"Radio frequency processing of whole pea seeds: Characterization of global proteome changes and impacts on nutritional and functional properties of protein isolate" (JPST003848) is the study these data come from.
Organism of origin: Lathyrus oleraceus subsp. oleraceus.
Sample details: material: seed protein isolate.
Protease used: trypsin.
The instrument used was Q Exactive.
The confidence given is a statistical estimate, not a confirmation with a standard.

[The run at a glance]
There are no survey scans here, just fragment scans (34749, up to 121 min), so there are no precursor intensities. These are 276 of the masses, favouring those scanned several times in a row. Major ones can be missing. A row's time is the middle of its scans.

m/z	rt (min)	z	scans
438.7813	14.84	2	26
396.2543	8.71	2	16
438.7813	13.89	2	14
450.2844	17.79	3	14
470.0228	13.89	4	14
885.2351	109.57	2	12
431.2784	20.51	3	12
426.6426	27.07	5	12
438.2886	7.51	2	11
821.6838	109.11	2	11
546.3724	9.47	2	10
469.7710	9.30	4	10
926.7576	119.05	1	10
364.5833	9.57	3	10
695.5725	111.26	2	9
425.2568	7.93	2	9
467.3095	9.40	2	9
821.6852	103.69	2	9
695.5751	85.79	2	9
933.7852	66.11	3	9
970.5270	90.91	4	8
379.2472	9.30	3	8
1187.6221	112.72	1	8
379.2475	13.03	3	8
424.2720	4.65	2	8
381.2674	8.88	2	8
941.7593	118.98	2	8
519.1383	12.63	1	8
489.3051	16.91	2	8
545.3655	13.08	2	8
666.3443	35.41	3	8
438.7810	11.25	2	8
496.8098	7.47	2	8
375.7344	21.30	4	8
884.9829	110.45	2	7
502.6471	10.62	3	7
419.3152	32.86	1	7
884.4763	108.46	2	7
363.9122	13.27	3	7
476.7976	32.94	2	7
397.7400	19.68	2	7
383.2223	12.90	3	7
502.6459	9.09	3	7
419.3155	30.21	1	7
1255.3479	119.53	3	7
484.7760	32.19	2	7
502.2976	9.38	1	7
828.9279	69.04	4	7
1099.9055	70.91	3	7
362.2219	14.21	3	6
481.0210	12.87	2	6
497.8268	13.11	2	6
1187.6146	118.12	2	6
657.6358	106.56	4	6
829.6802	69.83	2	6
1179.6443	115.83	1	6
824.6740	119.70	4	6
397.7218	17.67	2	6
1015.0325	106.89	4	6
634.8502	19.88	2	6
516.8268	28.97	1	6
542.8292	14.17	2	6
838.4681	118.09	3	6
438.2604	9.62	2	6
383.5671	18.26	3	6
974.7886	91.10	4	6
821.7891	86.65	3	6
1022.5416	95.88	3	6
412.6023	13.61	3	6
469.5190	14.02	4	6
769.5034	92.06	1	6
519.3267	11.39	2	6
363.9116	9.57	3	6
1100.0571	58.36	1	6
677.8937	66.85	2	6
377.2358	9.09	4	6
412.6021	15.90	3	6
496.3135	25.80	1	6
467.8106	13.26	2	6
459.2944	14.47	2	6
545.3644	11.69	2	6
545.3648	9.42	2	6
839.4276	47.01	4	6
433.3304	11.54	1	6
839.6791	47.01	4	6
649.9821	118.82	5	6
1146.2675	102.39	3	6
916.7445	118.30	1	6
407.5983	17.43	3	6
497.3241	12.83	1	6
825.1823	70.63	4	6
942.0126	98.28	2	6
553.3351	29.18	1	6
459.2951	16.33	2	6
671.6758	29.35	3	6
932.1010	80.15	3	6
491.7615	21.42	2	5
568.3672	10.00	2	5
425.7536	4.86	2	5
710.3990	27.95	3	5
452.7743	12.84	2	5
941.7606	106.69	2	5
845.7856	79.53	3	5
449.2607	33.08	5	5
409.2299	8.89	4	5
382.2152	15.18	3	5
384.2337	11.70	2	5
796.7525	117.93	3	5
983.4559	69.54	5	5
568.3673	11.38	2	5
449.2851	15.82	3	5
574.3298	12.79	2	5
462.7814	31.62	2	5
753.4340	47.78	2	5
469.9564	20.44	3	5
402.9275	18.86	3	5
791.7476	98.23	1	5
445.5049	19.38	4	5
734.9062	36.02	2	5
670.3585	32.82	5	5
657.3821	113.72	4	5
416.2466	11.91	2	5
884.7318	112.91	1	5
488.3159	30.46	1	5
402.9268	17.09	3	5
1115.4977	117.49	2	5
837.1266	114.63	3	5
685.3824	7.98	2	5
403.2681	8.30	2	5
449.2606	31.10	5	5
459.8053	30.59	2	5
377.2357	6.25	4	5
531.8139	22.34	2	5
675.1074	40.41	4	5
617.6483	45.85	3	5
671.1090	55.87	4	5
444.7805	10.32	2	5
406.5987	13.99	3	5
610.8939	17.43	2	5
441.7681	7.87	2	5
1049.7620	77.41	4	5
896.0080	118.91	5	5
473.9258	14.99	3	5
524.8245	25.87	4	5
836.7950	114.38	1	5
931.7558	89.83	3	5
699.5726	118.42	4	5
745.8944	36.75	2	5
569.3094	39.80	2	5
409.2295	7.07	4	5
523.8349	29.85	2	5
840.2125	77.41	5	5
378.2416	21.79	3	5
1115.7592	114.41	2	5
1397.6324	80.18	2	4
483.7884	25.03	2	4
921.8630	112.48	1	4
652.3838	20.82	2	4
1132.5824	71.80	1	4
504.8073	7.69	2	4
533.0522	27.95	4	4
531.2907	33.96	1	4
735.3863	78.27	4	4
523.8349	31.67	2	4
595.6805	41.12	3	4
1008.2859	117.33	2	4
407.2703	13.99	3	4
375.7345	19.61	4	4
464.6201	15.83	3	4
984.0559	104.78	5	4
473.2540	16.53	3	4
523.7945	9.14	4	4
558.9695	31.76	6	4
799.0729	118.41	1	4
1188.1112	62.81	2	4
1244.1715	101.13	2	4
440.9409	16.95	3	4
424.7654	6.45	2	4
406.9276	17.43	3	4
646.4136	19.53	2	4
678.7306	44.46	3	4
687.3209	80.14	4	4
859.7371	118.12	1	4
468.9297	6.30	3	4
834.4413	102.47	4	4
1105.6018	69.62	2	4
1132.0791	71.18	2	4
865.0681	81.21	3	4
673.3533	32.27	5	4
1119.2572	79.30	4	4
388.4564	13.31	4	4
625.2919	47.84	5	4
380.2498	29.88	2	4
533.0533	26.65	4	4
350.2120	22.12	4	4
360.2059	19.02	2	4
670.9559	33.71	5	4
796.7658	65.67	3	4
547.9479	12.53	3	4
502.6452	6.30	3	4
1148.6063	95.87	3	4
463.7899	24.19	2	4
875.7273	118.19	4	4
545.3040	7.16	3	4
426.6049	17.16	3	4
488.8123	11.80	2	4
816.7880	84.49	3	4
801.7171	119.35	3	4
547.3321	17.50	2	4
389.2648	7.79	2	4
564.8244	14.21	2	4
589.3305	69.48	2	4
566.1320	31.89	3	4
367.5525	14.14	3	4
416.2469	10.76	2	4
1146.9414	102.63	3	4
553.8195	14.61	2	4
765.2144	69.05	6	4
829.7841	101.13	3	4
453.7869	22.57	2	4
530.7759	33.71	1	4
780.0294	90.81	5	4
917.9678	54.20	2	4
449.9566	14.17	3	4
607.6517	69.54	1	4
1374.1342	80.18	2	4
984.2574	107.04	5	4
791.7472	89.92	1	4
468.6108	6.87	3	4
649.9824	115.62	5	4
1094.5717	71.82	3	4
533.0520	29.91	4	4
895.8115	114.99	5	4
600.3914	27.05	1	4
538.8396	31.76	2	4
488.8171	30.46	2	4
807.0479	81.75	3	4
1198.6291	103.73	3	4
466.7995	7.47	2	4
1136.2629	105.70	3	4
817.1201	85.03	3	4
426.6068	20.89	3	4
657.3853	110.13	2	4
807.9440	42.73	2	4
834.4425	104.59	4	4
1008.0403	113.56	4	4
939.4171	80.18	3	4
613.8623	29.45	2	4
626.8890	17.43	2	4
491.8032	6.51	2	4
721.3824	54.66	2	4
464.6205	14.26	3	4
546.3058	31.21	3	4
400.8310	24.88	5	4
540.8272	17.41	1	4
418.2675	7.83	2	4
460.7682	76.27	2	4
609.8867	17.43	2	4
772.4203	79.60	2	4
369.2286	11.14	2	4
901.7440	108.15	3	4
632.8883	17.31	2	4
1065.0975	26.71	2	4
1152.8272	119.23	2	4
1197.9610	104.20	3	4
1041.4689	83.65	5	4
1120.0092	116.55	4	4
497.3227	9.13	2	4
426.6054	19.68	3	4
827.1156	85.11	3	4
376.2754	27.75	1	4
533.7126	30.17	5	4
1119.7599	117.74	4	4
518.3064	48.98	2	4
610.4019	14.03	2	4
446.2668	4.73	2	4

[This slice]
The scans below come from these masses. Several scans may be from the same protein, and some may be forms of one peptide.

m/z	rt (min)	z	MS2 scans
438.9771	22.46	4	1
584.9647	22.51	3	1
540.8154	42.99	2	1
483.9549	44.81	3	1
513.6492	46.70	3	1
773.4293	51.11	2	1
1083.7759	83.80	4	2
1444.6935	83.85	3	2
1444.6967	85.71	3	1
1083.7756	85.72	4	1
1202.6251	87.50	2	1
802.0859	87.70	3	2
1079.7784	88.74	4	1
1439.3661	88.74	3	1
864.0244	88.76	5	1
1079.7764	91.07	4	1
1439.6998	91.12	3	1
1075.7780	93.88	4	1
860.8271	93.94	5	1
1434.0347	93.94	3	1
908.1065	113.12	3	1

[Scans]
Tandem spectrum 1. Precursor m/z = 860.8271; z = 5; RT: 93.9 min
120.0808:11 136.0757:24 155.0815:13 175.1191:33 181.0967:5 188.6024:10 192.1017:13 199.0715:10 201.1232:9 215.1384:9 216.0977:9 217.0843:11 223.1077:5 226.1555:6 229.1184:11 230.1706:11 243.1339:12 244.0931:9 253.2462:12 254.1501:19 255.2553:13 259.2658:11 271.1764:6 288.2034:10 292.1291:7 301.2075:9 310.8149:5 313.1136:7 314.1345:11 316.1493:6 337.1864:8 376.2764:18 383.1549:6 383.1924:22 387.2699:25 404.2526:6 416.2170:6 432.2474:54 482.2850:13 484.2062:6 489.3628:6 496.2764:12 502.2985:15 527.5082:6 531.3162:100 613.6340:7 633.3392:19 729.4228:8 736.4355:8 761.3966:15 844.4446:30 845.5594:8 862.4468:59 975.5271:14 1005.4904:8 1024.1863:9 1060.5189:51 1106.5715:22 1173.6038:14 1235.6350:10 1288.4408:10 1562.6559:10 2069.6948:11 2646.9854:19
Peaks accounted for: 175.1191 y1, 288.2034 y2, 387.2699 y3, 502.2985 y4, 633.3392 y5, 761.3966 y6, 862.4468 y7, 975.5271 y8, 1106.5715 y9, 301.2075 b1, 432.2474 b2, 531.3162 b3, 729.4228 b5, 844.4446 b6, 1060.5189 b8, 1173.6038 b9, 271.1764 y2-NH3, 404.2526 a2, 155.0815 internal PG, 199.0715 internal TD-H2O, 201.1232 internal IS, 215.1384 internal LT, 216.0977 internal NT, 217.0843 internal TD, 229.1184 internal VE, 243.1339 internal EI, 244.0931 internal EN, 254.1501 internal PGV, 292.1291 internal YQ, 314.1345 internal PTD, 316.1493 internal VES, 383.1924 internal PGVE, 416.2170 internal TNIS, 496.2764 internal PGVEL, 136.0757 imm. Y, 230.1706 whole tag
Best match: (tmt)-AMVPTDSEIENTNISPGVELVESSSSYQMLTQMDVLR [0.90]

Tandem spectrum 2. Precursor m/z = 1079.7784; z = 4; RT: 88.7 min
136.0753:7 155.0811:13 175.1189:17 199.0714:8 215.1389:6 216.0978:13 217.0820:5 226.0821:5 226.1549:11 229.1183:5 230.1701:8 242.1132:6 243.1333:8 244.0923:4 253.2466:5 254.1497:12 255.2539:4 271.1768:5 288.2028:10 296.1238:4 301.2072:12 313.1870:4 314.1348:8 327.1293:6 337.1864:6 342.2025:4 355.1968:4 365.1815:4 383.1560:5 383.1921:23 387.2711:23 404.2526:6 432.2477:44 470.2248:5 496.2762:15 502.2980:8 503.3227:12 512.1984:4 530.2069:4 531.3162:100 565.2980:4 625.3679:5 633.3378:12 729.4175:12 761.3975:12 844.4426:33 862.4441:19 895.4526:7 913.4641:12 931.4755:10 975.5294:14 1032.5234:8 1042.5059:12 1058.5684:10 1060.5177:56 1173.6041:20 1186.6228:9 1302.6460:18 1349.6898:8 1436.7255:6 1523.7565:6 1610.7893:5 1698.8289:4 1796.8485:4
Compared with scan 1, the neutral mass is about 15.99 Da heavier. Recurring here: scan 1's y1, y2, y3, y4, y5, y6, y7 and y8.
Peaks accounted for: 175.1189 y1, 288.2028 y2, 387.2711 y3, 502.2980 y4, 633.3378 y5, 761.3975 y6, 862.4441 y7, 975.5294 y8, 301.2072 b1, 432.2477 b2, 531.3162 b3, 729.4175 b5, 844.4426 b6, 931.4755 b7, 1060.5177 b8, 1173.6041 b9, 1302.6460 b10, 271.1768 y2-NH3, 1058.5684 y9-CH4SO, 1186.6228 y10-CH4SO, 1349.6898 y11-CH4SO, 1436.7255 y12-CH4SO, 1523.7565 y13-CH4SO, 1610.7893 y14-CH4SO, 913.4641 b7-H2O, 1042.5059 b8-H2O, 404.2526 a2, 503.3227 a3, 1032.5234 a8, 155.0811 internal PG, 199.0714 internal TD-H2O, 215.1389 internal LT, 216.0978 internal NT, 217.0820 internal TD, 226.0821 internal EN-H2O, 229.1183 internal VE, 242.1132 internal SPG, 243.1333 internal EI, 244.0923 internal EN, 254.1497 internal PGV, 296.1238 internal PTD-H2O, 314.1348 internal PTD, 342.2025 internal VEL, 355.1968 internal ISPG, 383.1921 internal PGVE, 496.2762 internal PGVEL, 530.2069 internal PTDSE, 136.0753 imm. Y, 230.1701 whole tag
Best match: (tmt)-AMVPTDSEIENTNISPGVELVESSSSYQM(ox)LTQMDVLR [0.90]

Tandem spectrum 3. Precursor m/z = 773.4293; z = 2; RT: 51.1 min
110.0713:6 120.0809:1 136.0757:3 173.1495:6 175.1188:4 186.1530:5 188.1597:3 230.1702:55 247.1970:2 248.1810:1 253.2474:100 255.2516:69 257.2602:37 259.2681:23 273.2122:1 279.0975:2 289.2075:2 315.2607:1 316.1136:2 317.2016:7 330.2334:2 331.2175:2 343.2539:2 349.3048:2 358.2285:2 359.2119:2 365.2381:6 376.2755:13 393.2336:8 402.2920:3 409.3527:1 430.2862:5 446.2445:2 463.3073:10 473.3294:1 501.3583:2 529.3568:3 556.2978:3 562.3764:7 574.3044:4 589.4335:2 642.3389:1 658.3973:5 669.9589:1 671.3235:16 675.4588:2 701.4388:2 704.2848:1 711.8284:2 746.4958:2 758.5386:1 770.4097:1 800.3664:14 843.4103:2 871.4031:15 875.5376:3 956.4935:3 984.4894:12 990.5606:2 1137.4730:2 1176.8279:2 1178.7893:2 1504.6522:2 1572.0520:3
Peaks accounted for: 376.2755 y1, 463.3073 y2, 562.3764 y3, 675.4588 y4, 746.4958 y5, 875.5376 y6, 990.5606 y7, 393.2336 b1, 556.2978 b2, 671.3235 b3, 800.3664 b4, 871.4031 b5, 984.4894 b6, 365.2381 a1, 843.4103 a5, 956.4935 a6, 316.1136 internal DEA, 136.0757 imm. Y, 230.1702 whole tag
Best match: (tmt)-YYDEALVSK(tmt) [0.99]

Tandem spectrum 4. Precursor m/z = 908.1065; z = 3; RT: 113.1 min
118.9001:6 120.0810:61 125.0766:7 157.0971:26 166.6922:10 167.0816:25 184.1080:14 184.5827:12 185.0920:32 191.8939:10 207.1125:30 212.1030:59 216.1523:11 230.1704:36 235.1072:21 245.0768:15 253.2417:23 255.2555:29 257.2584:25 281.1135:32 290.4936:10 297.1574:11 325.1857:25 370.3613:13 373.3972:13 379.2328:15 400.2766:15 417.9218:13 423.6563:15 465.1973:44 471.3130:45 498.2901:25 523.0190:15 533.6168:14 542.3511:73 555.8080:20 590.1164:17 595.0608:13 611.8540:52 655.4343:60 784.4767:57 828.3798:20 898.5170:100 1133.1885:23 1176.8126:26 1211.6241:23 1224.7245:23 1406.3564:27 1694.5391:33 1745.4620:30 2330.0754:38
Peaks accounted for: 281.1135 y2, 465.1973 y4, 400.2766 b2, 471.3130 b3, 542.3511 b4, 655.4343 b5, 784.4767 b6, 898.5170 b7, 325.1857 internal PNL, 120.0810 imm. F, 230.1704 whole tag
Best match: [+229.1629]-VAAALENPNLVEMVDEC[+45.9877]LAPSFD [0.90]

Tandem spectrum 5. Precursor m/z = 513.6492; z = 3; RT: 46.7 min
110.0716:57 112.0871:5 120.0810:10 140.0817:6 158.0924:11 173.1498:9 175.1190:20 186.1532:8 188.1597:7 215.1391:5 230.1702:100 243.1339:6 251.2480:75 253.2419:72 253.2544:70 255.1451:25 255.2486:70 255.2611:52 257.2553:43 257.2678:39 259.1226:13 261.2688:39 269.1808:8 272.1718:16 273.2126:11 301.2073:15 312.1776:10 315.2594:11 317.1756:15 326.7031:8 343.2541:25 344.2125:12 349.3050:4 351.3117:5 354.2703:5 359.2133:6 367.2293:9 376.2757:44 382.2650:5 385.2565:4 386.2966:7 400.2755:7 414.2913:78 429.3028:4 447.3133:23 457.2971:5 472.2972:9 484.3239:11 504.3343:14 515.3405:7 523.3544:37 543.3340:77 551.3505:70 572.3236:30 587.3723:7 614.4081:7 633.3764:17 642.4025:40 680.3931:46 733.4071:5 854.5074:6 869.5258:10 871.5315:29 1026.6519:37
Peaks accounted for: 376.2757 y1, 447.3133 y2, 504.3343 y3, 633.3764 y4, 343.2541 b1, 414.2913 b2, 551.3505 b3, 680.3931 b4, 429.3028 y2-H2O, 315.2594 a1, 386.2966 a2, 523.3544 a3, 110.0716 imm. H, 230.1702 whole tag
Best match: (tmt)-LAHEILEGAK(tmt) [0.99]

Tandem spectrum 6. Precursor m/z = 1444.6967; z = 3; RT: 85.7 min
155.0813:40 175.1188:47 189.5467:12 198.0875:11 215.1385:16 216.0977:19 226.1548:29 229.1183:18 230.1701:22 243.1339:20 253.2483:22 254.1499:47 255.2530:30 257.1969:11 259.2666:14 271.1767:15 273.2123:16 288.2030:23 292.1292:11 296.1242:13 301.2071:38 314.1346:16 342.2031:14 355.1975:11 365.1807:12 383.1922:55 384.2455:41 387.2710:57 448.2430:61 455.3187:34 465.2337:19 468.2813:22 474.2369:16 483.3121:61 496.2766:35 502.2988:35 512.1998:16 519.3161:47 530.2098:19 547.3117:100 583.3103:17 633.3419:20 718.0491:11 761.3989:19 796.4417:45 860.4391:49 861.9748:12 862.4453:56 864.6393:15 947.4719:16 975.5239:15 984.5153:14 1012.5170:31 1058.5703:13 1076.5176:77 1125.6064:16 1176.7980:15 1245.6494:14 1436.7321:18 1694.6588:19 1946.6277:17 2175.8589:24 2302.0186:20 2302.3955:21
Compared with scan 2, this peptide measures about 15.98 Da heavier. Shared peaks include scan 2's y1, y2, y3, y4, y5, y6, y7 and y8. Moved by the same mass: scan 2's b2 to 448.2430, b3 to 547.3117, b6 to 860.4391, b7 to 947.4719, b8 to 1076.5176.
Peaks accounted for: 175.1188 y1, 288.2030 y2, 387.2710 y3, 502.2988 y4, 633.3419 y5, 761.3989 y6, 862.4453 y7, 975.5239 y8, 301.2071 b1, 448.2430 b2, 547.3117 b3, 860.4391 b6, 947.4719 b7, 1076.5176 b8, 271.1767 y2-NH3, 1058.5703 y9-CH4SO, 384.2455 b2-CH4SO, 483.3121 b3-CH4SO, 796.4417 b6-CH4SO, 1012.5170 b8-CH4SO, 1125.6064 b9-CH4SO, 273.2123 a1, 519.3161 a3, 155.0813 internal PG, 198.0875 internal NT-H2O, 215.1385 internal LT, 216.0977 internal NT, 229.1183 internal VE, 243.1339 internal EI, 254.1499 internal PGV, 292.1292 internal YQ, 296.1242 internal PTD-H2O, 314.1346 internal PTD, 342.2031 internal VEL, 355.1975 internal ISPG, 383.1922 internal PGVE, 474.2369 internal LTQM, 496.2766 internal PGVEL, 530.2098 internal PTDSE, 230.1701 whole tag
Best match: (tmt)-AM(ox)VPTDSEIENTNISPGVELVESSSSYQM(ox)LTQMDVLR [0.90]

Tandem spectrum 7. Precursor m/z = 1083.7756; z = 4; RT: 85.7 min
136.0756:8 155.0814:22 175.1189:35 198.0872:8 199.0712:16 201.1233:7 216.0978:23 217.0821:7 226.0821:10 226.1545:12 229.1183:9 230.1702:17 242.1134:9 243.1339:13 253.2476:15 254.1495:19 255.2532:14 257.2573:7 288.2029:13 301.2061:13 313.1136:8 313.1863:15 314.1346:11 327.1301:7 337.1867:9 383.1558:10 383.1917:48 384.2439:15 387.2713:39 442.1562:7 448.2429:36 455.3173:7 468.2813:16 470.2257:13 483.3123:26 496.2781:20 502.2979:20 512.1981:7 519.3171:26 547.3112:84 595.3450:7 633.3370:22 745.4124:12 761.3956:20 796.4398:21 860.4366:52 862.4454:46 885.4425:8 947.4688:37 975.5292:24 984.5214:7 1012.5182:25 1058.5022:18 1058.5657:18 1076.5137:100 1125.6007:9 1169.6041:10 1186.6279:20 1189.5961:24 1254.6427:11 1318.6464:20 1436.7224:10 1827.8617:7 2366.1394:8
The same neutral mass as scan 6, in a different charge state and at about the same time. Shared peaks include that scan's y1, y2, y3, y4, y5, y6, y7 and y8.
Peaks accounted for: 175.1189 y1, 288.2029 y2, 387.2713 y3, 502.2979 y4, 633.3370 y5, 761.3956 y6, 862.4454 y7, 975.5292 y8, 301.2061 b1, 448.2429 b2, 547.3112 b3, 745.4124 b5, 860.4366 b6, 947.4688 b7, 1076.5137 b8, 1189.5961 b9, 1318.6464 b10, 1058.5657 y9-CH4SO, 1186.6279 y10-CH4SO, 1436.7224 y12-CH4SO, 384.2439 b2-CH4SO, 483.3123 b3-CH4SO, 796.4398 b6-CH4SO, 1012.5182 b8-CH4SO, 1058.5022 b8-H2O, 1125.6007 b9-CH4SO, 1254.6427 b10-CH4SO, 519.3171 a3, 155.0814 internal PG, 198.0872 internal NT-H2O, 199.0712 internal TD-H2O, 201.1233 internal IS, 216.0978 internal NT, 217.0821 internal TD, 229.1183 internal VE, 242.1134 internal SPG, 243.1339 internal EI, 254.1495 internal PGV, 314.1346 internal PTD, 383.1917 internal PGVE, 496.2781 internal PGVEL, 595.3450 internal PGVELV, 136.0756 imm. Y, 230.1702 whole tag
Best match: (tmt)-AM(ox)VPTDSEIENTNISPGVELVESSSSYQM(ox)LTQMDVLR [0.90]

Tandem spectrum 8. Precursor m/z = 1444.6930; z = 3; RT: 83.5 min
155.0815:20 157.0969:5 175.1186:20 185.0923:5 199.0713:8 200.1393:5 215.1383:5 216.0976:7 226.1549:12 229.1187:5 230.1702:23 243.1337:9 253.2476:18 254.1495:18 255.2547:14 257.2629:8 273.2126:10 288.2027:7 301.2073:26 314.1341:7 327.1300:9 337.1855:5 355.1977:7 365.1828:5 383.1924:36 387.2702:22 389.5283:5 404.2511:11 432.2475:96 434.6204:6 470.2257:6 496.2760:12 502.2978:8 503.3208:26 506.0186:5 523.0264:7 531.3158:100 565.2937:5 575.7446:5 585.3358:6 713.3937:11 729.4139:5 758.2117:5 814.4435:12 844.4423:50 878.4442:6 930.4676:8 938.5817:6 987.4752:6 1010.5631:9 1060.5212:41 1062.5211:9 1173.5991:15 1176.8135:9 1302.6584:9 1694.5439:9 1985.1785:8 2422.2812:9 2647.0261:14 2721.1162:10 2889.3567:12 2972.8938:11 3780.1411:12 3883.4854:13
Same precursor as scan 6, but 2 min earlier. A modification may sit on another residue here, which would move the fragments between the two sites. Shared peaks include that scan's b1, y1, y2, y3 and y4.
Peaks accounted for: 175.1186 y1, 288.2027 y2, 387.2702 y3, 502.2978 y4, 878.4442 y7, 301.2073 b1, 432.2475 b2, 531.3158 b3, 729.4139 b5, 844.4423 b6, 1060.5212 b8, 1173.5991 b9, 585.3358 y5-CH4SO, 713.3937 y6-CH4SO, 814.4435 y7-CH4SO, 273.2126 a1, 404.2511 a2, 503.3208 a3, 155.0815 internal PG, 157.0969 internal GV, 185.0923 internal SP, 215.1383 internal LT, 216.0976 internal NT, 229.1187 internal VE, 243.1337 internal EI, 254.1495 internal PGV, 314.1341 internal PTD, 355.1977 internal ISPG, 383.1924 internal PGVE, 496.2760 internal PGVEL, 230.1702 whole tag
Best match: (tmt)-AMVPTDSEIENTNISPGVELVESSSSYQM(ox)LTQM(ox)DVLR [0.90]

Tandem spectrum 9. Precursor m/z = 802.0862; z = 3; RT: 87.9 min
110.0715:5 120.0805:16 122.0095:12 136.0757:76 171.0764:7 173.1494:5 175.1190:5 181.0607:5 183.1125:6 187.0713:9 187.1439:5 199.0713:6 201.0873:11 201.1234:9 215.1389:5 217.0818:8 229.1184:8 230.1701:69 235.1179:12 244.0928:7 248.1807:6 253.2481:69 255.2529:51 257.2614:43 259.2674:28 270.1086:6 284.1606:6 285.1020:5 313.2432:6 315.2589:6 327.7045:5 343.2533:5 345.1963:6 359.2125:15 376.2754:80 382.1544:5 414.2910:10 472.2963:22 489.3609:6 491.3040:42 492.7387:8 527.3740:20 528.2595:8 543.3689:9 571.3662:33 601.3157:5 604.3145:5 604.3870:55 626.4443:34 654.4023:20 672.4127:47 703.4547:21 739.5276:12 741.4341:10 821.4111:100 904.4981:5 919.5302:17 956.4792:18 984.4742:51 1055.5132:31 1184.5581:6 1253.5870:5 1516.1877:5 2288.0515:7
Peaks accounted for: 376.2754 y1, 491.3040 y2, 604.3870 y3, 703.4547 y4, 919.5302 y6, 359.2125 b1, 472.2963 b2, 571.3662 b3, 672.4127 b4, 821.4111 b5, 984.4742 b6, 1055.5132 b7, 1184.5581 b8, 654.4023 b4-H2O, 543.3689 a3, 956.4792 a6, 183.1125 internal VT-H2O, 187.1439 internal TL-CO, 199.0713 internal ES-H2O, 201.0873 internal AE, 201.1234 internal VT, 215.1389 internal TL, 217.0818 internal ES, 229.1184 internal EV, 136.0757 imm. Y, 230.1701 whole tag
Best match: [+229.1629]-ELVTC[+45.9877]YAESTLSEVIDK[+229.1629] [0.90]

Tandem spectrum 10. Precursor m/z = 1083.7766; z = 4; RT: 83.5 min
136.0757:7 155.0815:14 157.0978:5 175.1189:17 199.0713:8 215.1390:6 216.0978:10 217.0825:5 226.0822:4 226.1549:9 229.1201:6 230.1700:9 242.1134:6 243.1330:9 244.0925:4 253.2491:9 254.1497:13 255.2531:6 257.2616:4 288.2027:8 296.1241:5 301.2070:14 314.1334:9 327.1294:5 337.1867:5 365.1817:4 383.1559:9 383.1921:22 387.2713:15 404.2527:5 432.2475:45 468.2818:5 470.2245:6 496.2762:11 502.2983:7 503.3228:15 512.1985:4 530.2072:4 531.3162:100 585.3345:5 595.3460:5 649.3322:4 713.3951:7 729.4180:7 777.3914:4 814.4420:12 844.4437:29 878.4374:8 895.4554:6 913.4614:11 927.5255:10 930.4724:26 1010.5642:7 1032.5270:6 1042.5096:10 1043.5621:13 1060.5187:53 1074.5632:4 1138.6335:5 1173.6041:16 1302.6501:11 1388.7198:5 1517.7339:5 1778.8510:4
The same precursor as scan 7, but 2 min earlier. A modification may sit on another residue here, which would move the fragments between the two sites. Shared peaks include that scan's b1, y1, y2, y3 and y4.
Peaks accounted for: 175.1189 y1, 288.2027 y2, 387.2713 y3, 502.2983 y4, 649.3322 y5, 777.3914 y6, 878.4374 y7, 301.2070 b1, 432.2475 b2, 531.3162 b3, 729.4180 b5, 844.4437 b6, 1060.5187 b8, 1173.6041 b9, 1302.6501 b10, 1517.7339 b12, 585.3345 y5-CH4SO, 713.3951 y6-CH4SO, 814.4420 y7-CH4SO, 927.5255 y8-CH4SO, 1074.5632 y9-CH4SO, 913.4614 b7-H2O, 1042.5096 b8-H2O, 404.2527 a2, 503.3228 a3, 1032.5270 a8, 155.0815 internal PG, 157.0978 internal GV, 199.0713 internal TD-H2O, 215.1390 internal LT, 216.0978 internal NT, 217.0825 internal TD, 226.0822 internal EN-H2O, 229.1201 internal VE, 242.1134 internal SPG, 243.1330 internal EI, 244.0925 internal EN, 254.1497 internal PGV, 296.1241 internal PTD-H2O, 314.1334 internal PTD, 383.1921 internal PGVE, 496.2762 internal PGVEL, 530.2072 internal PTDSE, 595.3460 internal PGVELV, 136.0757 imm. Y, 230.1700 whole tag
Best match: (tmt)-AMVPTDSEIENTNISPGVELVESSSSYQM(ox)LTQM(ox)DVLR [0.90]

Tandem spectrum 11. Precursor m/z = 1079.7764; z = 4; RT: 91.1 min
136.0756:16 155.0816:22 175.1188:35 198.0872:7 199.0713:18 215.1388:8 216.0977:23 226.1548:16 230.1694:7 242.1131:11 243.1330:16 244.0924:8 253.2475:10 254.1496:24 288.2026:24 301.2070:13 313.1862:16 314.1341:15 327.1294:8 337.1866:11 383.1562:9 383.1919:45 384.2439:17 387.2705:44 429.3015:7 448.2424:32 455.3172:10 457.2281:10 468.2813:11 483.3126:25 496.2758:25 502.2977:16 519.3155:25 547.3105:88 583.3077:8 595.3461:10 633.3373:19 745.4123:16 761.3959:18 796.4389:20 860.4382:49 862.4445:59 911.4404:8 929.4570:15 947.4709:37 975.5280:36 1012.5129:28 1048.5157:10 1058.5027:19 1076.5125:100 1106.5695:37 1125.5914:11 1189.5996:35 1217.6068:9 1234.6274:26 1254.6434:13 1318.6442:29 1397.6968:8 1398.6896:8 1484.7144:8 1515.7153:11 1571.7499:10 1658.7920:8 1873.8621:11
The same precursor as scan 2, but 2 min later. A modification may sit on another residue here, which would move the fragments between the two sites. Shared peaks include scan 2's y1, y2, y3, y4, y5, y6, y7 and y8.
Peaks accounted for: 175.1188 y1, 288.2026 y2, 387.2705 y3, 502.2977 y4, 633.3373 y5, 761.3959 y6, 862.4445 y7, 975.5280 y8, 1106.5695 y9, 1234.6274 y10, 1397.6968 y11, 1484.7144 y12, 1571.7499 y13, 1658.7920 y14, 301.2070 b1, 448.2424 b2, 547.3105 b3, 745.4123 b5, 860.4382 b6, 947.4709 b7, 1076.5125 b8, 1189.5996 b9, 1318.6442 b10, 1217.6068 y10-NH3, 384.2439 b2-CH4SO, 483.3126 b3-CH4SO, 796.4389 b6-CH4SO, 929.4570 b7-H2O, 1012.5129 b8-CH4SO, 1058.5027 b8-H2O, 1125.5914 b9-CH4SO, 1254.6434 b10-CH4SO, 1515.7153 b12-H2O, 519.3155 a3, 1048.5157 a8, 155.0816 internal PG, 198.0872 internal NT-H2O, 215.1388 internal LT, 216.0977 internal NT, 242.1131 internal SPG, 243.1330 internal EI, 244.0924 internal EN, 254.1496 internal PGV, 314.1341 internal PTD, 383.1919 internal PGVE, 496.2758 internal PGVEL, 595.3461 internal PGVELV, 136.0756 imm. Y, 230.1694 whole tag, 1398.6896 y11 13C
Best match: (tmt)-AM(ox)VPTDSEIENTNISPGVELVESSSSYQMLTQMDVLR [0.99]

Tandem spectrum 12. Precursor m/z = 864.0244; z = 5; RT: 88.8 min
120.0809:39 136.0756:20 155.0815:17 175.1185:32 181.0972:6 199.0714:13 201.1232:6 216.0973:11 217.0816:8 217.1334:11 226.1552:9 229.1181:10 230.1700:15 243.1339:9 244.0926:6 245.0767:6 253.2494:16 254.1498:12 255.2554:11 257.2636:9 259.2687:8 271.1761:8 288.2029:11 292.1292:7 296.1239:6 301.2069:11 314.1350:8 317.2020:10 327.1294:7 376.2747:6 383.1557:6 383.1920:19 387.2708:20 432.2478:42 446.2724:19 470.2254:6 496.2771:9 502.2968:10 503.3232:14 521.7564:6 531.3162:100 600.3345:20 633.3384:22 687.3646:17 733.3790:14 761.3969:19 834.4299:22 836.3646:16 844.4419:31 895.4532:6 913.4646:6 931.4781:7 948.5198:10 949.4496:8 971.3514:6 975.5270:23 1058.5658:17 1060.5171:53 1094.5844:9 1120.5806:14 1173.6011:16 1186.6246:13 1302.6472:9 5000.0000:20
The same neutral mass as scan 2, in a different charge state and at about the same time. Recurring here: that scan's b10, y1, y2, y3, y4, y5, y6 and y8.
Peaks accounted for: 175.1185 y1, 288.2029 y2, 387.2708 y3, 502.2968 y4, 633.3384 y5, 761.3969 y6, 975.5270 y8, 301.2069 b1, 432.2478 b2, 531.3162 b3, 844.4419 b6, 931.4781 b7, 1060.5171 b8, 1173.6011 b9, 1302.6472 b10, 271.1761 y2-NH3, 1058.5658 y9-CH4SO, 1186.6246 y10-CH4SO, 913.4646 b7-H2O, 503.3232 a3, 155.0815 internal PG, 199.0714 internal TD-H2O, 201.1232 internal IS, 216.0973 internal NT, 217.0816 internal TD, 229.1181 internal VE, 243.1339 internal EI, 244.0926 internal EN, 254.1498 internal PGV, 292.1292 internal YQ, 296.1239 internal PTD-H2O, 314.1350 internal PTD, 383.1920 internal PGVE, 496.2771 internal PGVEL, 136.0756 imm. Y, 230.1700 whole tag
Best match: (tmt)-AMVPTDSEIENTNISPGVELVESSSSYQM(ox)LTQMDVLR [0.90]

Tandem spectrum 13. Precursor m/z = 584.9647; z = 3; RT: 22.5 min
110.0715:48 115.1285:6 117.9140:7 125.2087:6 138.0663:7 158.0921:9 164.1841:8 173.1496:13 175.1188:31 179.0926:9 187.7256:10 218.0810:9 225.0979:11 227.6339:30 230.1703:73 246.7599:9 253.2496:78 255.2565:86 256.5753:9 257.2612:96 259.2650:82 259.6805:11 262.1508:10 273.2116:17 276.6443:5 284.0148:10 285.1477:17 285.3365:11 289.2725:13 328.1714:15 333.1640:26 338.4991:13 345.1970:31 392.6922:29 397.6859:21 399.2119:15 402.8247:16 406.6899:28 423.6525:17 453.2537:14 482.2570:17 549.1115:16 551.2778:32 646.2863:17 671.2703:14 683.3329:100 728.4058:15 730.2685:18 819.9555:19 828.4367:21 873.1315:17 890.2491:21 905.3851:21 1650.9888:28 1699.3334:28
Peaks accounted for: 175.1188 y1, 262.1508 y2, 399.2119 y3, 828.4367 y7, 345.1970 b1, 482.2570 b2, 285.1477 b3 2+, 683.3329 b4, 406.6899 b5 2+, 158.0921 y1-NH3, 551.2778 b3-H2O, 333.1640 b4-H2O 2+, 397.6859 b5-H2O 2+, 110.0715 imm. H, 230.1703 whole tag
Best match: (tmt)-DHSNELQSTLHSR [0.99]

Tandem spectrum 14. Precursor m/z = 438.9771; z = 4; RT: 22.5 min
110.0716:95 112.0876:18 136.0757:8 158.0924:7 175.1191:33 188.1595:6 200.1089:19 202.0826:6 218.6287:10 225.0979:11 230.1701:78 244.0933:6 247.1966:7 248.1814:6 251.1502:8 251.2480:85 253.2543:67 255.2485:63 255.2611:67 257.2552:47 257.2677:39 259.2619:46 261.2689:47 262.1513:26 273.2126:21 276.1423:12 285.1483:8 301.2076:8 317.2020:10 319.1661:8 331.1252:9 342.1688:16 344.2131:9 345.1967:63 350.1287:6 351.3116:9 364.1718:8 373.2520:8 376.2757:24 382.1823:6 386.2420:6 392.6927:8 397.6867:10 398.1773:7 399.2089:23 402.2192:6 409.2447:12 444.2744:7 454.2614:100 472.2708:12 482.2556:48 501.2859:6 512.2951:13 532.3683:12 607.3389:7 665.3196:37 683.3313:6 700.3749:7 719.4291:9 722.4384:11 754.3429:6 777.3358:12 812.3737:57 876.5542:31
The same neutral mass as scan 13, in a different charge state and at about the same time. The peaks in common include scan 13's b1, b2, b3 2+, b4, y1, y2 and y3.
Peaks accounted for: 175.1191 y1, 262.1513 y2, 399.2089 y3, 200.1089 y3 2+, 512.2951 y4, 700.3749 y6, 345.1967 b1, 482.2556 b2, 285.1483 b3 2+, 683.3313 b4, 342.1688 b4 2+, 812.3737 b5, 158.0924 y1-NH3, 382.1823 y3-NH3, 276.1423 b3-H2O 2+, 665.3196 b4-H2O, 397.6867 b5-H2O 2+, 398.1773 b5-NH3 2+, 317.2020 a1, 454.2614 a2, 202.0826 internal SN, 225.0979 internal HS, 244.0933 internal NE, 251.1502 internal LH, 331.1252 internal SNE, 110.0716 imm. H, 112.0876 imm. R-NH3, 230.1701 whole tag
Best match: (tmt)-DHSNELQSTLHSR [0.99]

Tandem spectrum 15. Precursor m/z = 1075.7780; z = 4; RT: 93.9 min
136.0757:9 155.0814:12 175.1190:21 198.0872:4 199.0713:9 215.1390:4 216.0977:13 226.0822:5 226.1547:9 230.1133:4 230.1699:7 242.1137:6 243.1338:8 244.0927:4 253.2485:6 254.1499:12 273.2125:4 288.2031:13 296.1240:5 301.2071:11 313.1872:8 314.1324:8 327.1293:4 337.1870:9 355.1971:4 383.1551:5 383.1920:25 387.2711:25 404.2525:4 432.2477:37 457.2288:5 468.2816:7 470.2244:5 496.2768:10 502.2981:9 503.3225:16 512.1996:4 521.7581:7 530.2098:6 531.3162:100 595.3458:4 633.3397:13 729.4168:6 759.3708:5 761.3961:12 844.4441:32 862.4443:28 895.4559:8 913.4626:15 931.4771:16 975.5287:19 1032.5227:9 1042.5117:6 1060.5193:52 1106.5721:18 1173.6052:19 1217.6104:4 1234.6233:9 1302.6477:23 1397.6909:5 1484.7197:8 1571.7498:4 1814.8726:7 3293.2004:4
Same neutral mass as scan 1, at another charge and at about the same time. The peaks in common include scan 1's y2, y3, y4, y5, y6, y7, y8 and y9.
Peaks accounted for: 175.1190 y1, 288.2031 y2, 387.2711 y3, 502.2981 y4, 633.3397 y5, 761.3961 y6, 862.4443 y7, 975.5287 y8, 1106.5721 y9, 1234.6233 y10, 1397.6909 y11, 1484.7197 y12, 1571.7498 y13, 301.2071 b1, 432.2477 b2, 531.3162 b3, 729.4168 b5, 844.4441 b6, 931.4771 b7, 1060.5193 b8, 1173.6052 b9, 1302.6477 b10, 1217.6104 y10-NH3, 913.4626 b7-H2O, 1042.5117 b8-H2O, 1814.8726 b15-NH3, 273.2125 a1, 404.2525 a2, 503.3225 a3, 1032.5227 a8, 155.0814 internal PG, 198.0872 internal NT-H2O, 215.1390 internal LT, 216.0977 internal NT, 226.0822 internal EN-H2O, 230.1133 internal TQ, 242.1137 internal SPG, 243.1338 internal EI, 244.0927 internal EN, 254.1499 internal PGV, 296.1240 internal PTD-H2O, 314.1324 internal PTD, 355.1971 internal ISPG, 383.1920 internal PGVE, 496.2768 internal PGVEL, 530.2098 internal PTDSE, 595.3458 internal PGVELV, 136.0757 imm. Y, 230.1699 whole tag
Best match: (tmt)-AMVPTDSEIENTNISPGVELVESSSSYQMLTQMDVLR [0.99]

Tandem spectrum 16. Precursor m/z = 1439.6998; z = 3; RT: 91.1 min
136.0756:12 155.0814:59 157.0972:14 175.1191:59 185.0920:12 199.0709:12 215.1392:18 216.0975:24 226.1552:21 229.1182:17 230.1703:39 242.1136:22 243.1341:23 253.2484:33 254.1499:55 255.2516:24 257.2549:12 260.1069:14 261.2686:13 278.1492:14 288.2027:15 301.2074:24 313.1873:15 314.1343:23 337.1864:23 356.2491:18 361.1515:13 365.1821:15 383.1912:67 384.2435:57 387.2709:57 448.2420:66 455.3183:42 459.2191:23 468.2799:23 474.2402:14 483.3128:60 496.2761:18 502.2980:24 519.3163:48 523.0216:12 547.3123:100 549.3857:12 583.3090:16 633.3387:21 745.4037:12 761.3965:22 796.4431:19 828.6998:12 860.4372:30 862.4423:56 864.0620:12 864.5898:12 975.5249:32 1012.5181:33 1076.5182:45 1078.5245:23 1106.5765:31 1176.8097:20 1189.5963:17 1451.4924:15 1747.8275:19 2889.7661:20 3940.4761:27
Peaks accounted for: 175.1191 y1, 288.2027 y2, 387.2709 y3, 502.2980 y4, 633.3387 y5, 761.3965 y6, 862.4423 y7, 975.5249 y8, 1106.5765 y9, 301.2074 b1, 448.2420 b2, 547.3123 b3, 745.4037 b5, 860.4372 b6, 1076.5182 b8, 1189.5963 b9, 384.2435 b2-CH4SO, 483.3128 b3-CH4SO, 796.4431 b6-CH4SO, 1012.5181 b8-CH4SO, 519.3163 a3, 242.1136 internal SPG, 254.1499 internal PGV, 314.1343 internal PTD, 361.1515 internal TQM, 383.1912 internal PGVE, 474.2402 internal QMLT, 496.2761 internal PGVEL, 136.0756 imm. Y, 230.1703 whole tag
Best match: (tmt)-AM(ox)VPTDSEIENTNISPGVELVESSSSYQMLTQMDVLR at M+1 [0.70] / (tmt)-AM(ox)VPTDSEIEN(deam)TNISPGVELVESSSSYQMLTQMDVLR [0.10] / (tmt)-AM(ox)VPTDSEIENTN(deam)ISPGVELVESSSSYQMLTQMDVLR [0.05] / anything else [0.15]
Deamidation and a 13C precursor both add about 1 Da.

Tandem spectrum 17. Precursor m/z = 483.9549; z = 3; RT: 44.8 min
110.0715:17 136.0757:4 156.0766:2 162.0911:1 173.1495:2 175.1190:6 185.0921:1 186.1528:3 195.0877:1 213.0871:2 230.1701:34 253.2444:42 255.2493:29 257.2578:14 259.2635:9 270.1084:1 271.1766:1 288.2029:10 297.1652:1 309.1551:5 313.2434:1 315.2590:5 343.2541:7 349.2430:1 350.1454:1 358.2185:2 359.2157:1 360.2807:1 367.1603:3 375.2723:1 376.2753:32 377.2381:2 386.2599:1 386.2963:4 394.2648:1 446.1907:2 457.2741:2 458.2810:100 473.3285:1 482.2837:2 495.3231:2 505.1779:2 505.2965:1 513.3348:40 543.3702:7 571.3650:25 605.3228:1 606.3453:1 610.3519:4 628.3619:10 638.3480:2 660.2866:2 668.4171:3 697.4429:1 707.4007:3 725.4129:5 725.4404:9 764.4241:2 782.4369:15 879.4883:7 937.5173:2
Peaks accounted for: 376.2753 y1, 513.3348 y2, 628.3619 y3, 725.4129 y4, 782.4369 y5, 879.4883 y6, 343.2541 b1, 458.2810 b2, 571.3650 b3, 668.4171 b4, 725.4404 b5, 937.5173 b7, 495.3231 y2-H2O, 610.3519 y3-H2O, 707.4007 y4-H2O, 764.4241 y5-H2O, 315.2590 a1, 543.3702 a3, 697.4429 a5, 185.0921 internal PD-CO, 213.0871 internal PD, 270.1084 internal GPD, 350.1454 internal PDH, 367.1603 internal PGPD, 110.0715 imm. H, 230.1701 whole tag
Best match: (tmt)-LDIPGPDHK(tmt) [0.99]

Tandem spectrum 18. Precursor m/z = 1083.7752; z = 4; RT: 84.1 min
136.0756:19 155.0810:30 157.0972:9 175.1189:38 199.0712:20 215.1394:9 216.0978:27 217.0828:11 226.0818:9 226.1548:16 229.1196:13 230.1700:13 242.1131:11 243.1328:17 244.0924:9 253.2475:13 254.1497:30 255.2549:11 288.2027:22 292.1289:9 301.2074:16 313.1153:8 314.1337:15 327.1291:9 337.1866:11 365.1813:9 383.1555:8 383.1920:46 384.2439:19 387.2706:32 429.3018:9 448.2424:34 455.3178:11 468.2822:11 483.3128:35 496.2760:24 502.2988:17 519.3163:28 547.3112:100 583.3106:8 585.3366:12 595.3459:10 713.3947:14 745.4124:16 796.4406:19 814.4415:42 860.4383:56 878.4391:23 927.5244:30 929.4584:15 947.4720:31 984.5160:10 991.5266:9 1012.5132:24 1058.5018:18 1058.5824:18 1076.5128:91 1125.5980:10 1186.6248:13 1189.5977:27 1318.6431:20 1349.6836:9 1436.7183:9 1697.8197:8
Same precursor as scan 7, but 2 min earlier. A modification may sit on another residue here, which would move the fragments between the two sites. Recurring here: scan 7's b7, b8, b9, b10, y1, y2, y3 and y4.
Peaks accounted for: 175.1189 y1, 288.2027 y2, 387.2706 y3, 502.2988 y4, 878.4391 y7, 991.5266 y8, 301.2074 b1, 448.2424 b2, 547.3112 b3, 745.4124 b5, 860.4383 b6, 947.4720 b7, 1076.5128 b8, 1189.5977 b9, 1318.6431 b10, 585.3366 y5-CH4SO, 713.3947 y6-CH4SO, 814.4415 y7-CH4SO, 927.5244 y8-CH4SO, 1186.6248 y10-CH4SO, 1349.6836 y11-CH4SO, 1436.7183 y12-CH4SO, 1697.8197 y15-CH4SO, 384.2439 b2-CH4SO, 483.3128 b3-CH4SO, 796.4406 b6-CH4SO, 929.4584 b7-H2O, 1012.5132 b8-CH4SO, 1058.5018 b8-H2O, 1125.5980 b9-CH4SO, 519.3163 a3, 155.0810 internal PG, 157.0972 internal GV, 199.0712 internal TD-H2O, 215.1394 internal LT, 216.0978 internal NT, 217.0828 internal TD, 226.0818 internal EN-H2O, 229.1196 internal VE, 242.1131 internal SPG, 243.1328 internal EI, 244.0924 internal EN, 254.1497 internal PGV, 292.1289 internal YQ, 314.1337 internal PTD, 383.1920 internal PGVE, 496.2760 internal PGVEL, 595.3459 internal PGVELV, 136.0756 imm. Y, 230.1700 whole tag
Best match: (tmt)-AM(ox)VPTDSEIENTNISPGVELVESSSSYQMLTQM(ox)DVLR [0.90]

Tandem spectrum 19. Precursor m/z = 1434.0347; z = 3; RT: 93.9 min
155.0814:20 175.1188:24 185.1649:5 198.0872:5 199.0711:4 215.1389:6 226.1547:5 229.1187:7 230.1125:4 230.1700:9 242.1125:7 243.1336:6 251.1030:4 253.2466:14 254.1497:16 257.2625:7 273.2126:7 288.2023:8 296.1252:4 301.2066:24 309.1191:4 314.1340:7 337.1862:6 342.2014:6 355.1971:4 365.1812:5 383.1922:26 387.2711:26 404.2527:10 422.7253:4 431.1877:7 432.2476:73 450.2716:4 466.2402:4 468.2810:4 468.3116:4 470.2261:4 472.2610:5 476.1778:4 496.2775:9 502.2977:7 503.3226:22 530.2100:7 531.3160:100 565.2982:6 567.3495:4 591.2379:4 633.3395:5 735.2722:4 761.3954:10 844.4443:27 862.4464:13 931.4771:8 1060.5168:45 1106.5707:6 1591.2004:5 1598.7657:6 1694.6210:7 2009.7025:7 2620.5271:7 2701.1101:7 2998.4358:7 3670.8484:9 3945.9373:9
The same neutral mass as scan 15, in a different charge state and at about the same time. The peaks in common include that scan's y1, y2, y3, y4, y5, y6, y7 and y9.
Peaks accounted for: 175.1188 y1, 288.2023 y2, 387.2711 y3, 502.2977 y4, 633.3395 y5, 761.3954 y6, 862.4464 y7, 1106.5707 y9, 2998.4358 y27, 301.2066 b1, 432.2476 b2, 531.3160 b3, 844.4443 b6, 931.4771 b7, 1060.5168 b8, 422.7253 y7-H2O 2+, 273.2126 a1, 404.2527 a2, 503.3226 a3, 155.0814 internal PG, 215.1389 internal LT, 229.1187 internal VE, 230.1125 internal TQ, 242.1125 internal SPG, 243.1336 internal EI, 251.1030 internal SY, 254.1497 internal PGV, 296.1252 internal PTD-H2O, 314.1340 internal PTD, 342.2014 internal VEL, 355.1971 internal ISPG, 383.1922 internal PGVE, 476.1778 internal TQMD, 496.2775 internal PGVEL, 530.2100 internal PTDSE, 230.1700 whole tag
Best match: (tmt)-AMVPTDSEIENTNISPGVELVESSSSYQMLTQMDVLR [0.90]

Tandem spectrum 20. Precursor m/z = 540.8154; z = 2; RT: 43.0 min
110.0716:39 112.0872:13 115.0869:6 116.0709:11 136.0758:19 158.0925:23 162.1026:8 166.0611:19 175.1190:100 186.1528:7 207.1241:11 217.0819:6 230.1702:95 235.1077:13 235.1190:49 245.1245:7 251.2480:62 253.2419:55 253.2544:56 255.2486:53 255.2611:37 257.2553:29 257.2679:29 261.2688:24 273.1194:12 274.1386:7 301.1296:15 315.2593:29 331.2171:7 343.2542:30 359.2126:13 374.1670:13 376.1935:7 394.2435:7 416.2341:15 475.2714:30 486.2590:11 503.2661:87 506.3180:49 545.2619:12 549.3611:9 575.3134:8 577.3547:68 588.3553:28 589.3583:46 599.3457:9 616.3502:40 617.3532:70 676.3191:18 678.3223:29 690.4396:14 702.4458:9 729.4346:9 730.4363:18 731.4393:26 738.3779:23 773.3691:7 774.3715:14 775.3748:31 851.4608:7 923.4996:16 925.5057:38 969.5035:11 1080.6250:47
Peaks accounted for: 175.1190 y1, 575.3134 y5, 738.3779 y6, 343.2542 b1, 506.3180 b2, 577.3547 b3, 690.4396 b4, 158.0925 y1-NH3, 273.1194 y2-NH3, 374.1670 y3-NH3, 315.2593 a1, 549.3611 a3, 1080.6250 p, 112.0872 imm. R-NH3, 136.0758 imm. Y, 230.1702 whole tag
Best match: (tmt)-IYAITDR [0.99]

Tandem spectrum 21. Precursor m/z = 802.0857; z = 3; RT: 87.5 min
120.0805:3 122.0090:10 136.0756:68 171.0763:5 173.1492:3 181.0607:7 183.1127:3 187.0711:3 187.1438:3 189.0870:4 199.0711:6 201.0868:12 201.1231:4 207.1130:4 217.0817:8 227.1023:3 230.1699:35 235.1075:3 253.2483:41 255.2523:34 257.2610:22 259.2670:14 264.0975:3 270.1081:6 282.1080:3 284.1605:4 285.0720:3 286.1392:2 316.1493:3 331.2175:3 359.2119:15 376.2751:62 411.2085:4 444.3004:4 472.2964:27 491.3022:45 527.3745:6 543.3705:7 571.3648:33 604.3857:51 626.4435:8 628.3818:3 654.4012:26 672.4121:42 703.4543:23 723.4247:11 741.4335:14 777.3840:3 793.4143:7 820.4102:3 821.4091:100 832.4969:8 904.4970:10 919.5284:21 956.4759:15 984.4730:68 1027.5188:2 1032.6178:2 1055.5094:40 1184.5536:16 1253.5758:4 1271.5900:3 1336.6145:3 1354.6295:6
The same precursor as scan 9 and at about the same time. Recurring here: scan 9's b6, b7, b8, y1, y2, y3, y4 and y6.
Peaks accounted for: 376.2751 y1, 491.3022 y2, 604.3857 y3, 703.4543 y4, 832.4969 y5, 919.5284 y6, 1032.6178 y7, 359.2119 b1, 472.2964 b2, 571.3648 b3, 672.4121 b4, 821.4091 b5, 984.4730 b6, 1055.5094 b7, 1184.5536 b8, 1271.5900 b9, 654.4012 b4-H2O, 1253.5758 b9-H2O, 1354.6295 b10-H2O, 331.2175 a1, 444.3004 a2, 543.3705 a3, 793.4143 a5, 956.4759 a6, 1027.5188 a7, 171.0763 internal ST-H2O, 183.1127 internal VT-H2O, 189.0870 internal ST, 199.0711 internal ES-H2O, 201.0868 internal AE, 201.1231 internal VT, 207.1130 internal YA-CO, 217.0817 internal ES, 235.1075 internal YA, 316.1493 internal SEV, 136.0756 imm. Y, 230.1699 whole tag
Best match: [+229.1629]-ELVTC[+45.9877]YAESTLSEVIDK[+229.1629] [0.90]

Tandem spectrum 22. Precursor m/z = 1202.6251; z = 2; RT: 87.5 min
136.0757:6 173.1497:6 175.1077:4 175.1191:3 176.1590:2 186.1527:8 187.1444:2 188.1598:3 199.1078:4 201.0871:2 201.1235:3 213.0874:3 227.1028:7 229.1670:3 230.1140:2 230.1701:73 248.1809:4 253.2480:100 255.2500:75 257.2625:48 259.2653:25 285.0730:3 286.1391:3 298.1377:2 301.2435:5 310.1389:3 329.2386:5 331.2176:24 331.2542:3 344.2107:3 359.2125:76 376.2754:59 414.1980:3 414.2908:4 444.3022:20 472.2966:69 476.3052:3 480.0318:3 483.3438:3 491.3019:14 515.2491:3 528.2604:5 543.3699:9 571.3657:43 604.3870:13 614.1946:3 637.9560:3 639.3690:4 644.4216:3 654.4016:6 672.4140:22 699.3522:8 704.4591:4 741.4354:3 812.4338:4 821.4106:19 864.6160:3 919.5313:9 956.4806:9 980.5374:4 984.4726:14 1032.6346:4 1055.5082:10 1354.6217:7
The same neutral mass as scan 21, at another charge and at about the same time. Recurring here: scan 21's b4, b5, b6, b7, y1, y2, y3 and y6.
Peaks accounted for: 376.2754 y1, 491.3019 y2, 604.3870 y3, 919.5313 y6, 359.2125 b1, 472.2966 b2, 571.3657 b3, 672.4140 b4, 821.4106 b5, 984.4726 b6, 1055.5082 b7, 654.4016 b4-H2O, 1354.6217 b10-H2O, 331.2176 a1, 444.3022 a2, 543.3699 a3, 644.4216 a4, 956.4806 a6, 201.0871 internal AE, 201.1235 internal VT, 136.0757 imm. Y, 230.1701 whole tag
Best match: [+229.1629]-ELVTC[+45.9877]YAESTLSEVIDK[+229.1629] [0.90]

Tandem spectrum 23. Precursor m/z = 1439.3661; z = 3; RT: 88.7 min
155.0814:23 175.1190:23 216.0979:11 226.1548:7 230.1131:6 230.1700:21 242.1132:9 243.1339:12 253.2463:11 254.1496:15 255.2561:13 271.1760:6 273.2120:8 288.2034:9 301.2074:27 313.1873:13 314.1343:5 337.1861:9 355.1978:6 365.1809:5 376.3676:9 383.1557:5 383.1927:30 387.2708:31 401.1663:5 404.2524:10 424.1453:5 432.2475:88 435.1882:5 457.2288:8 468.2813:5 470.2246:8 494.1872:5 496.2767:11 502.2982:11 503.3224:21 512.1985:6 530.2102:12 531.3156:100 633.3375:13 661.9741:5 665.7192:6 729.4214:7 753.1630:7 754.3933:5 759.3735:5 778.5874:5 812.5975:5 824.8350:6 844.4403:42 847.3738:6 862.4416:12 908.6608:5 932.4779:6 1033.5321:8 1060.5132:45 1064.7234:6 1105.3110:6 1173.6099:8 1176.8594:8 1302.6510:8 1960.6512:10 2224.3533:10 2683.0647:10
Same neutral mass as scan 11, in a different charge state, but 2 min earlier. A modification may sit on another residue here, which would move the fragments between the two sites. Shared peaks include that scan's b1, y1, y2, y3, y4, y5 and y7.
Peaks accounted for: 175.1190 y1, 288.2034 y2, 387.2708 y3, 502.2982 y4, 633.3375 y5, 862.4416 y7, 301.2074 b1, 432.2475 b2, 531.3156 b3, 729.4214 b5, 844.4403 b6, 1060.5132 b8, 1173.6099 b9, 1302.6510 b10, 271.1760 y2-NH3, 273.2120 a1, 404.2524 a2, 503.3224 a3, 155.0814 internal PG, 216.0979 internal NT, 230.1131 internal TQ, 242.1132 internal SPG, 243.1339 internal EI, 254.1496 internal PGV, 314.1343 internal PTD, 355.1978 internal ISPG, 383.1927 internal PGVE, 401.1663 internal PTDS, 496.2767 internal PGVEL, 530.2102 internal PTDSE, 230.1700 whole tag
Best match: (tmt)-AMVPTDSEIENTNISPGVELVESSSSYQM(ox)LTQMDVLR [0.90]

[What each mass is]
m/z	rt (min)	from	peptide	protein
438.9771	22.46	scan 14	(tmt)-DHSNELQSTLHSR	CBS domain-containing protein (A0A9D4X4N2)
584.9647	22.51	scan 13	(tmt)-DHSNELQSTLHSR	CBS domain-containing protein (A0A9D4X4N2)
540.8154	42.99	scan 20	(tmt)-IYAITDR	CBS domain-containing protein (A0A9D4X4N2)
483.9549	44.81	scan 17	(tmt)-LDIPGPDHK(tmt)	phosphoenolpyruvate carboxylase (A0A9D4WDV9)
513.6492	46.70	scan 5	(tmt)-LAHEILEGAK(tmt)	phosphoenolpyruvate carboxylase (A0A9D4WDV9)
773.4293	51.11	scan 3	(tmt)-YYDEALVSK(tmt)	phosphoenolpyruvate carboxylase (A0A9D4WDV9)
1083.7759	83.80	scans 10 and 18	(tmt)-AM(ox)VPTDSEIENTNISPGVELVESSSSYQMLTQM(ox)DVLR	CBS domain-containing protein (A0A9D4X4N2)
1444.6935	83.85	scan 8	(tmt)-AMVPTDSEIENTNISPGVELVESSSSYQM(ox)LTQM(ox)DVLR	CBS domain-containing protein (A0A9D4X4N2)
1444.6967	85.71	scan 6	(tmt)-AM(ox)VPTDSEIENTNISPGVELVESSSSYQM(ox)LTQMDVLR	CBS domain-containing protein (A0A9D4X4N2)
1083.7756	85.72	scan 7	(tmt)-AM(ox)VPTDSEIENTNISPGVELVESSSSYQM(ox)LTQMDVLR	CBS domain-containing protein (A0A9D4X4N2)
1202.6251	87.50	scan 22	[+229.1629]-ELVTC[+45.9877]YAESTLSEVIDK[+229.1629]	CBS domain-containing protein (A0A9D4X4N2)
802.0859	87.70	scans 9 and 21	[+229.1629]-ELVTC[+45.9877]YAESTLSEVIDK[+229.1629]	CBS domain-containing protein (A0A9D4X4N2)
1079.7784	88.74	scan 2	(tmt)-AMVPTDSEIENTNISPGVELVESSSSYQM(ox)LTQMDVLR	CBS domain-containing protein (A0A9D4X4N2)
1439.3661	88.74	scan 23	(tmt)-AMVPTDSEIENTNISPGVELVESSSSYQM(ox)LTQMDVLR	CBS domain-containing protein (A0A9D4X4N2)
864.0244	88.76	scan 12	(tmt)-AMVPTDSEIENTNISPGVELVESSSSYQM(ox)LTQMDVLR	CBS domain-containing protein (A0A9D4X4N2)
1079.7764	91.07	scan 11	(tmt)-AM(ox)VPTDSEIENTNISPGVELVESSSSYQMLTQMDVLR	CBS domain-containing protein (A0A9D4X4N2)
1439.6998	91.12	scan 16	(tmt)-AM(ox)VPTDSEIENTNISPGVELVESSSSYQMLTQMDVLR at M+1 (uncertain)	CBS domain-containing protein (A0A9D4X4N2)
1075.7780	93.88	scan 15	(tmt)-AMVPTDSEIENTNISPGVELVESSSSYQMLTQMDVLR	CBS domain-containing protein (A0A9D4X4N2)
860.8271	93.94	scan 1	(tmt)-AMVPTDSEIENTNISPGVELVESSSSYQMLTQMDVLR	CBS domain-containing protein (A0A9D4X4N2)
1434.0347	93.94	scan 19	(tmt)-AMVPTDSEIENTNISPGVELVESSSSYQMLTQMDVLR	CBS domain-containing protein (A0A9D4X4N2)
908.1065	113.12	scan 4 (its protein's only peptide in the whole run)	[+229.1629]-VAAALENPNLVEMVDEC[+45.9877]LAPSFD	Protein ae7 (A0A9D5BCH1) (rests on one peptide)

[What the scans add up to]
- Scans 1, 2, 6, 7, 8, 9, 10, 11, 12, 13, 14, 15, 16, 18, 19, 20, 21, 22 and 23: 4 peptides of CBS domain-containing protein (KIW84_058323, A0A9D4X4N2). These scans cover residues 165-201, 205-217, 229-235 and 330-346 of its 387 residues.
- Scans 3, 5 and 17: 3 peptides of phosphoenolpyruvate carboxylase (KIW84_064879, A0A9D4WDV9). These scans cover residues 318-327, 369-377 and 943-951 of its 1040 residues.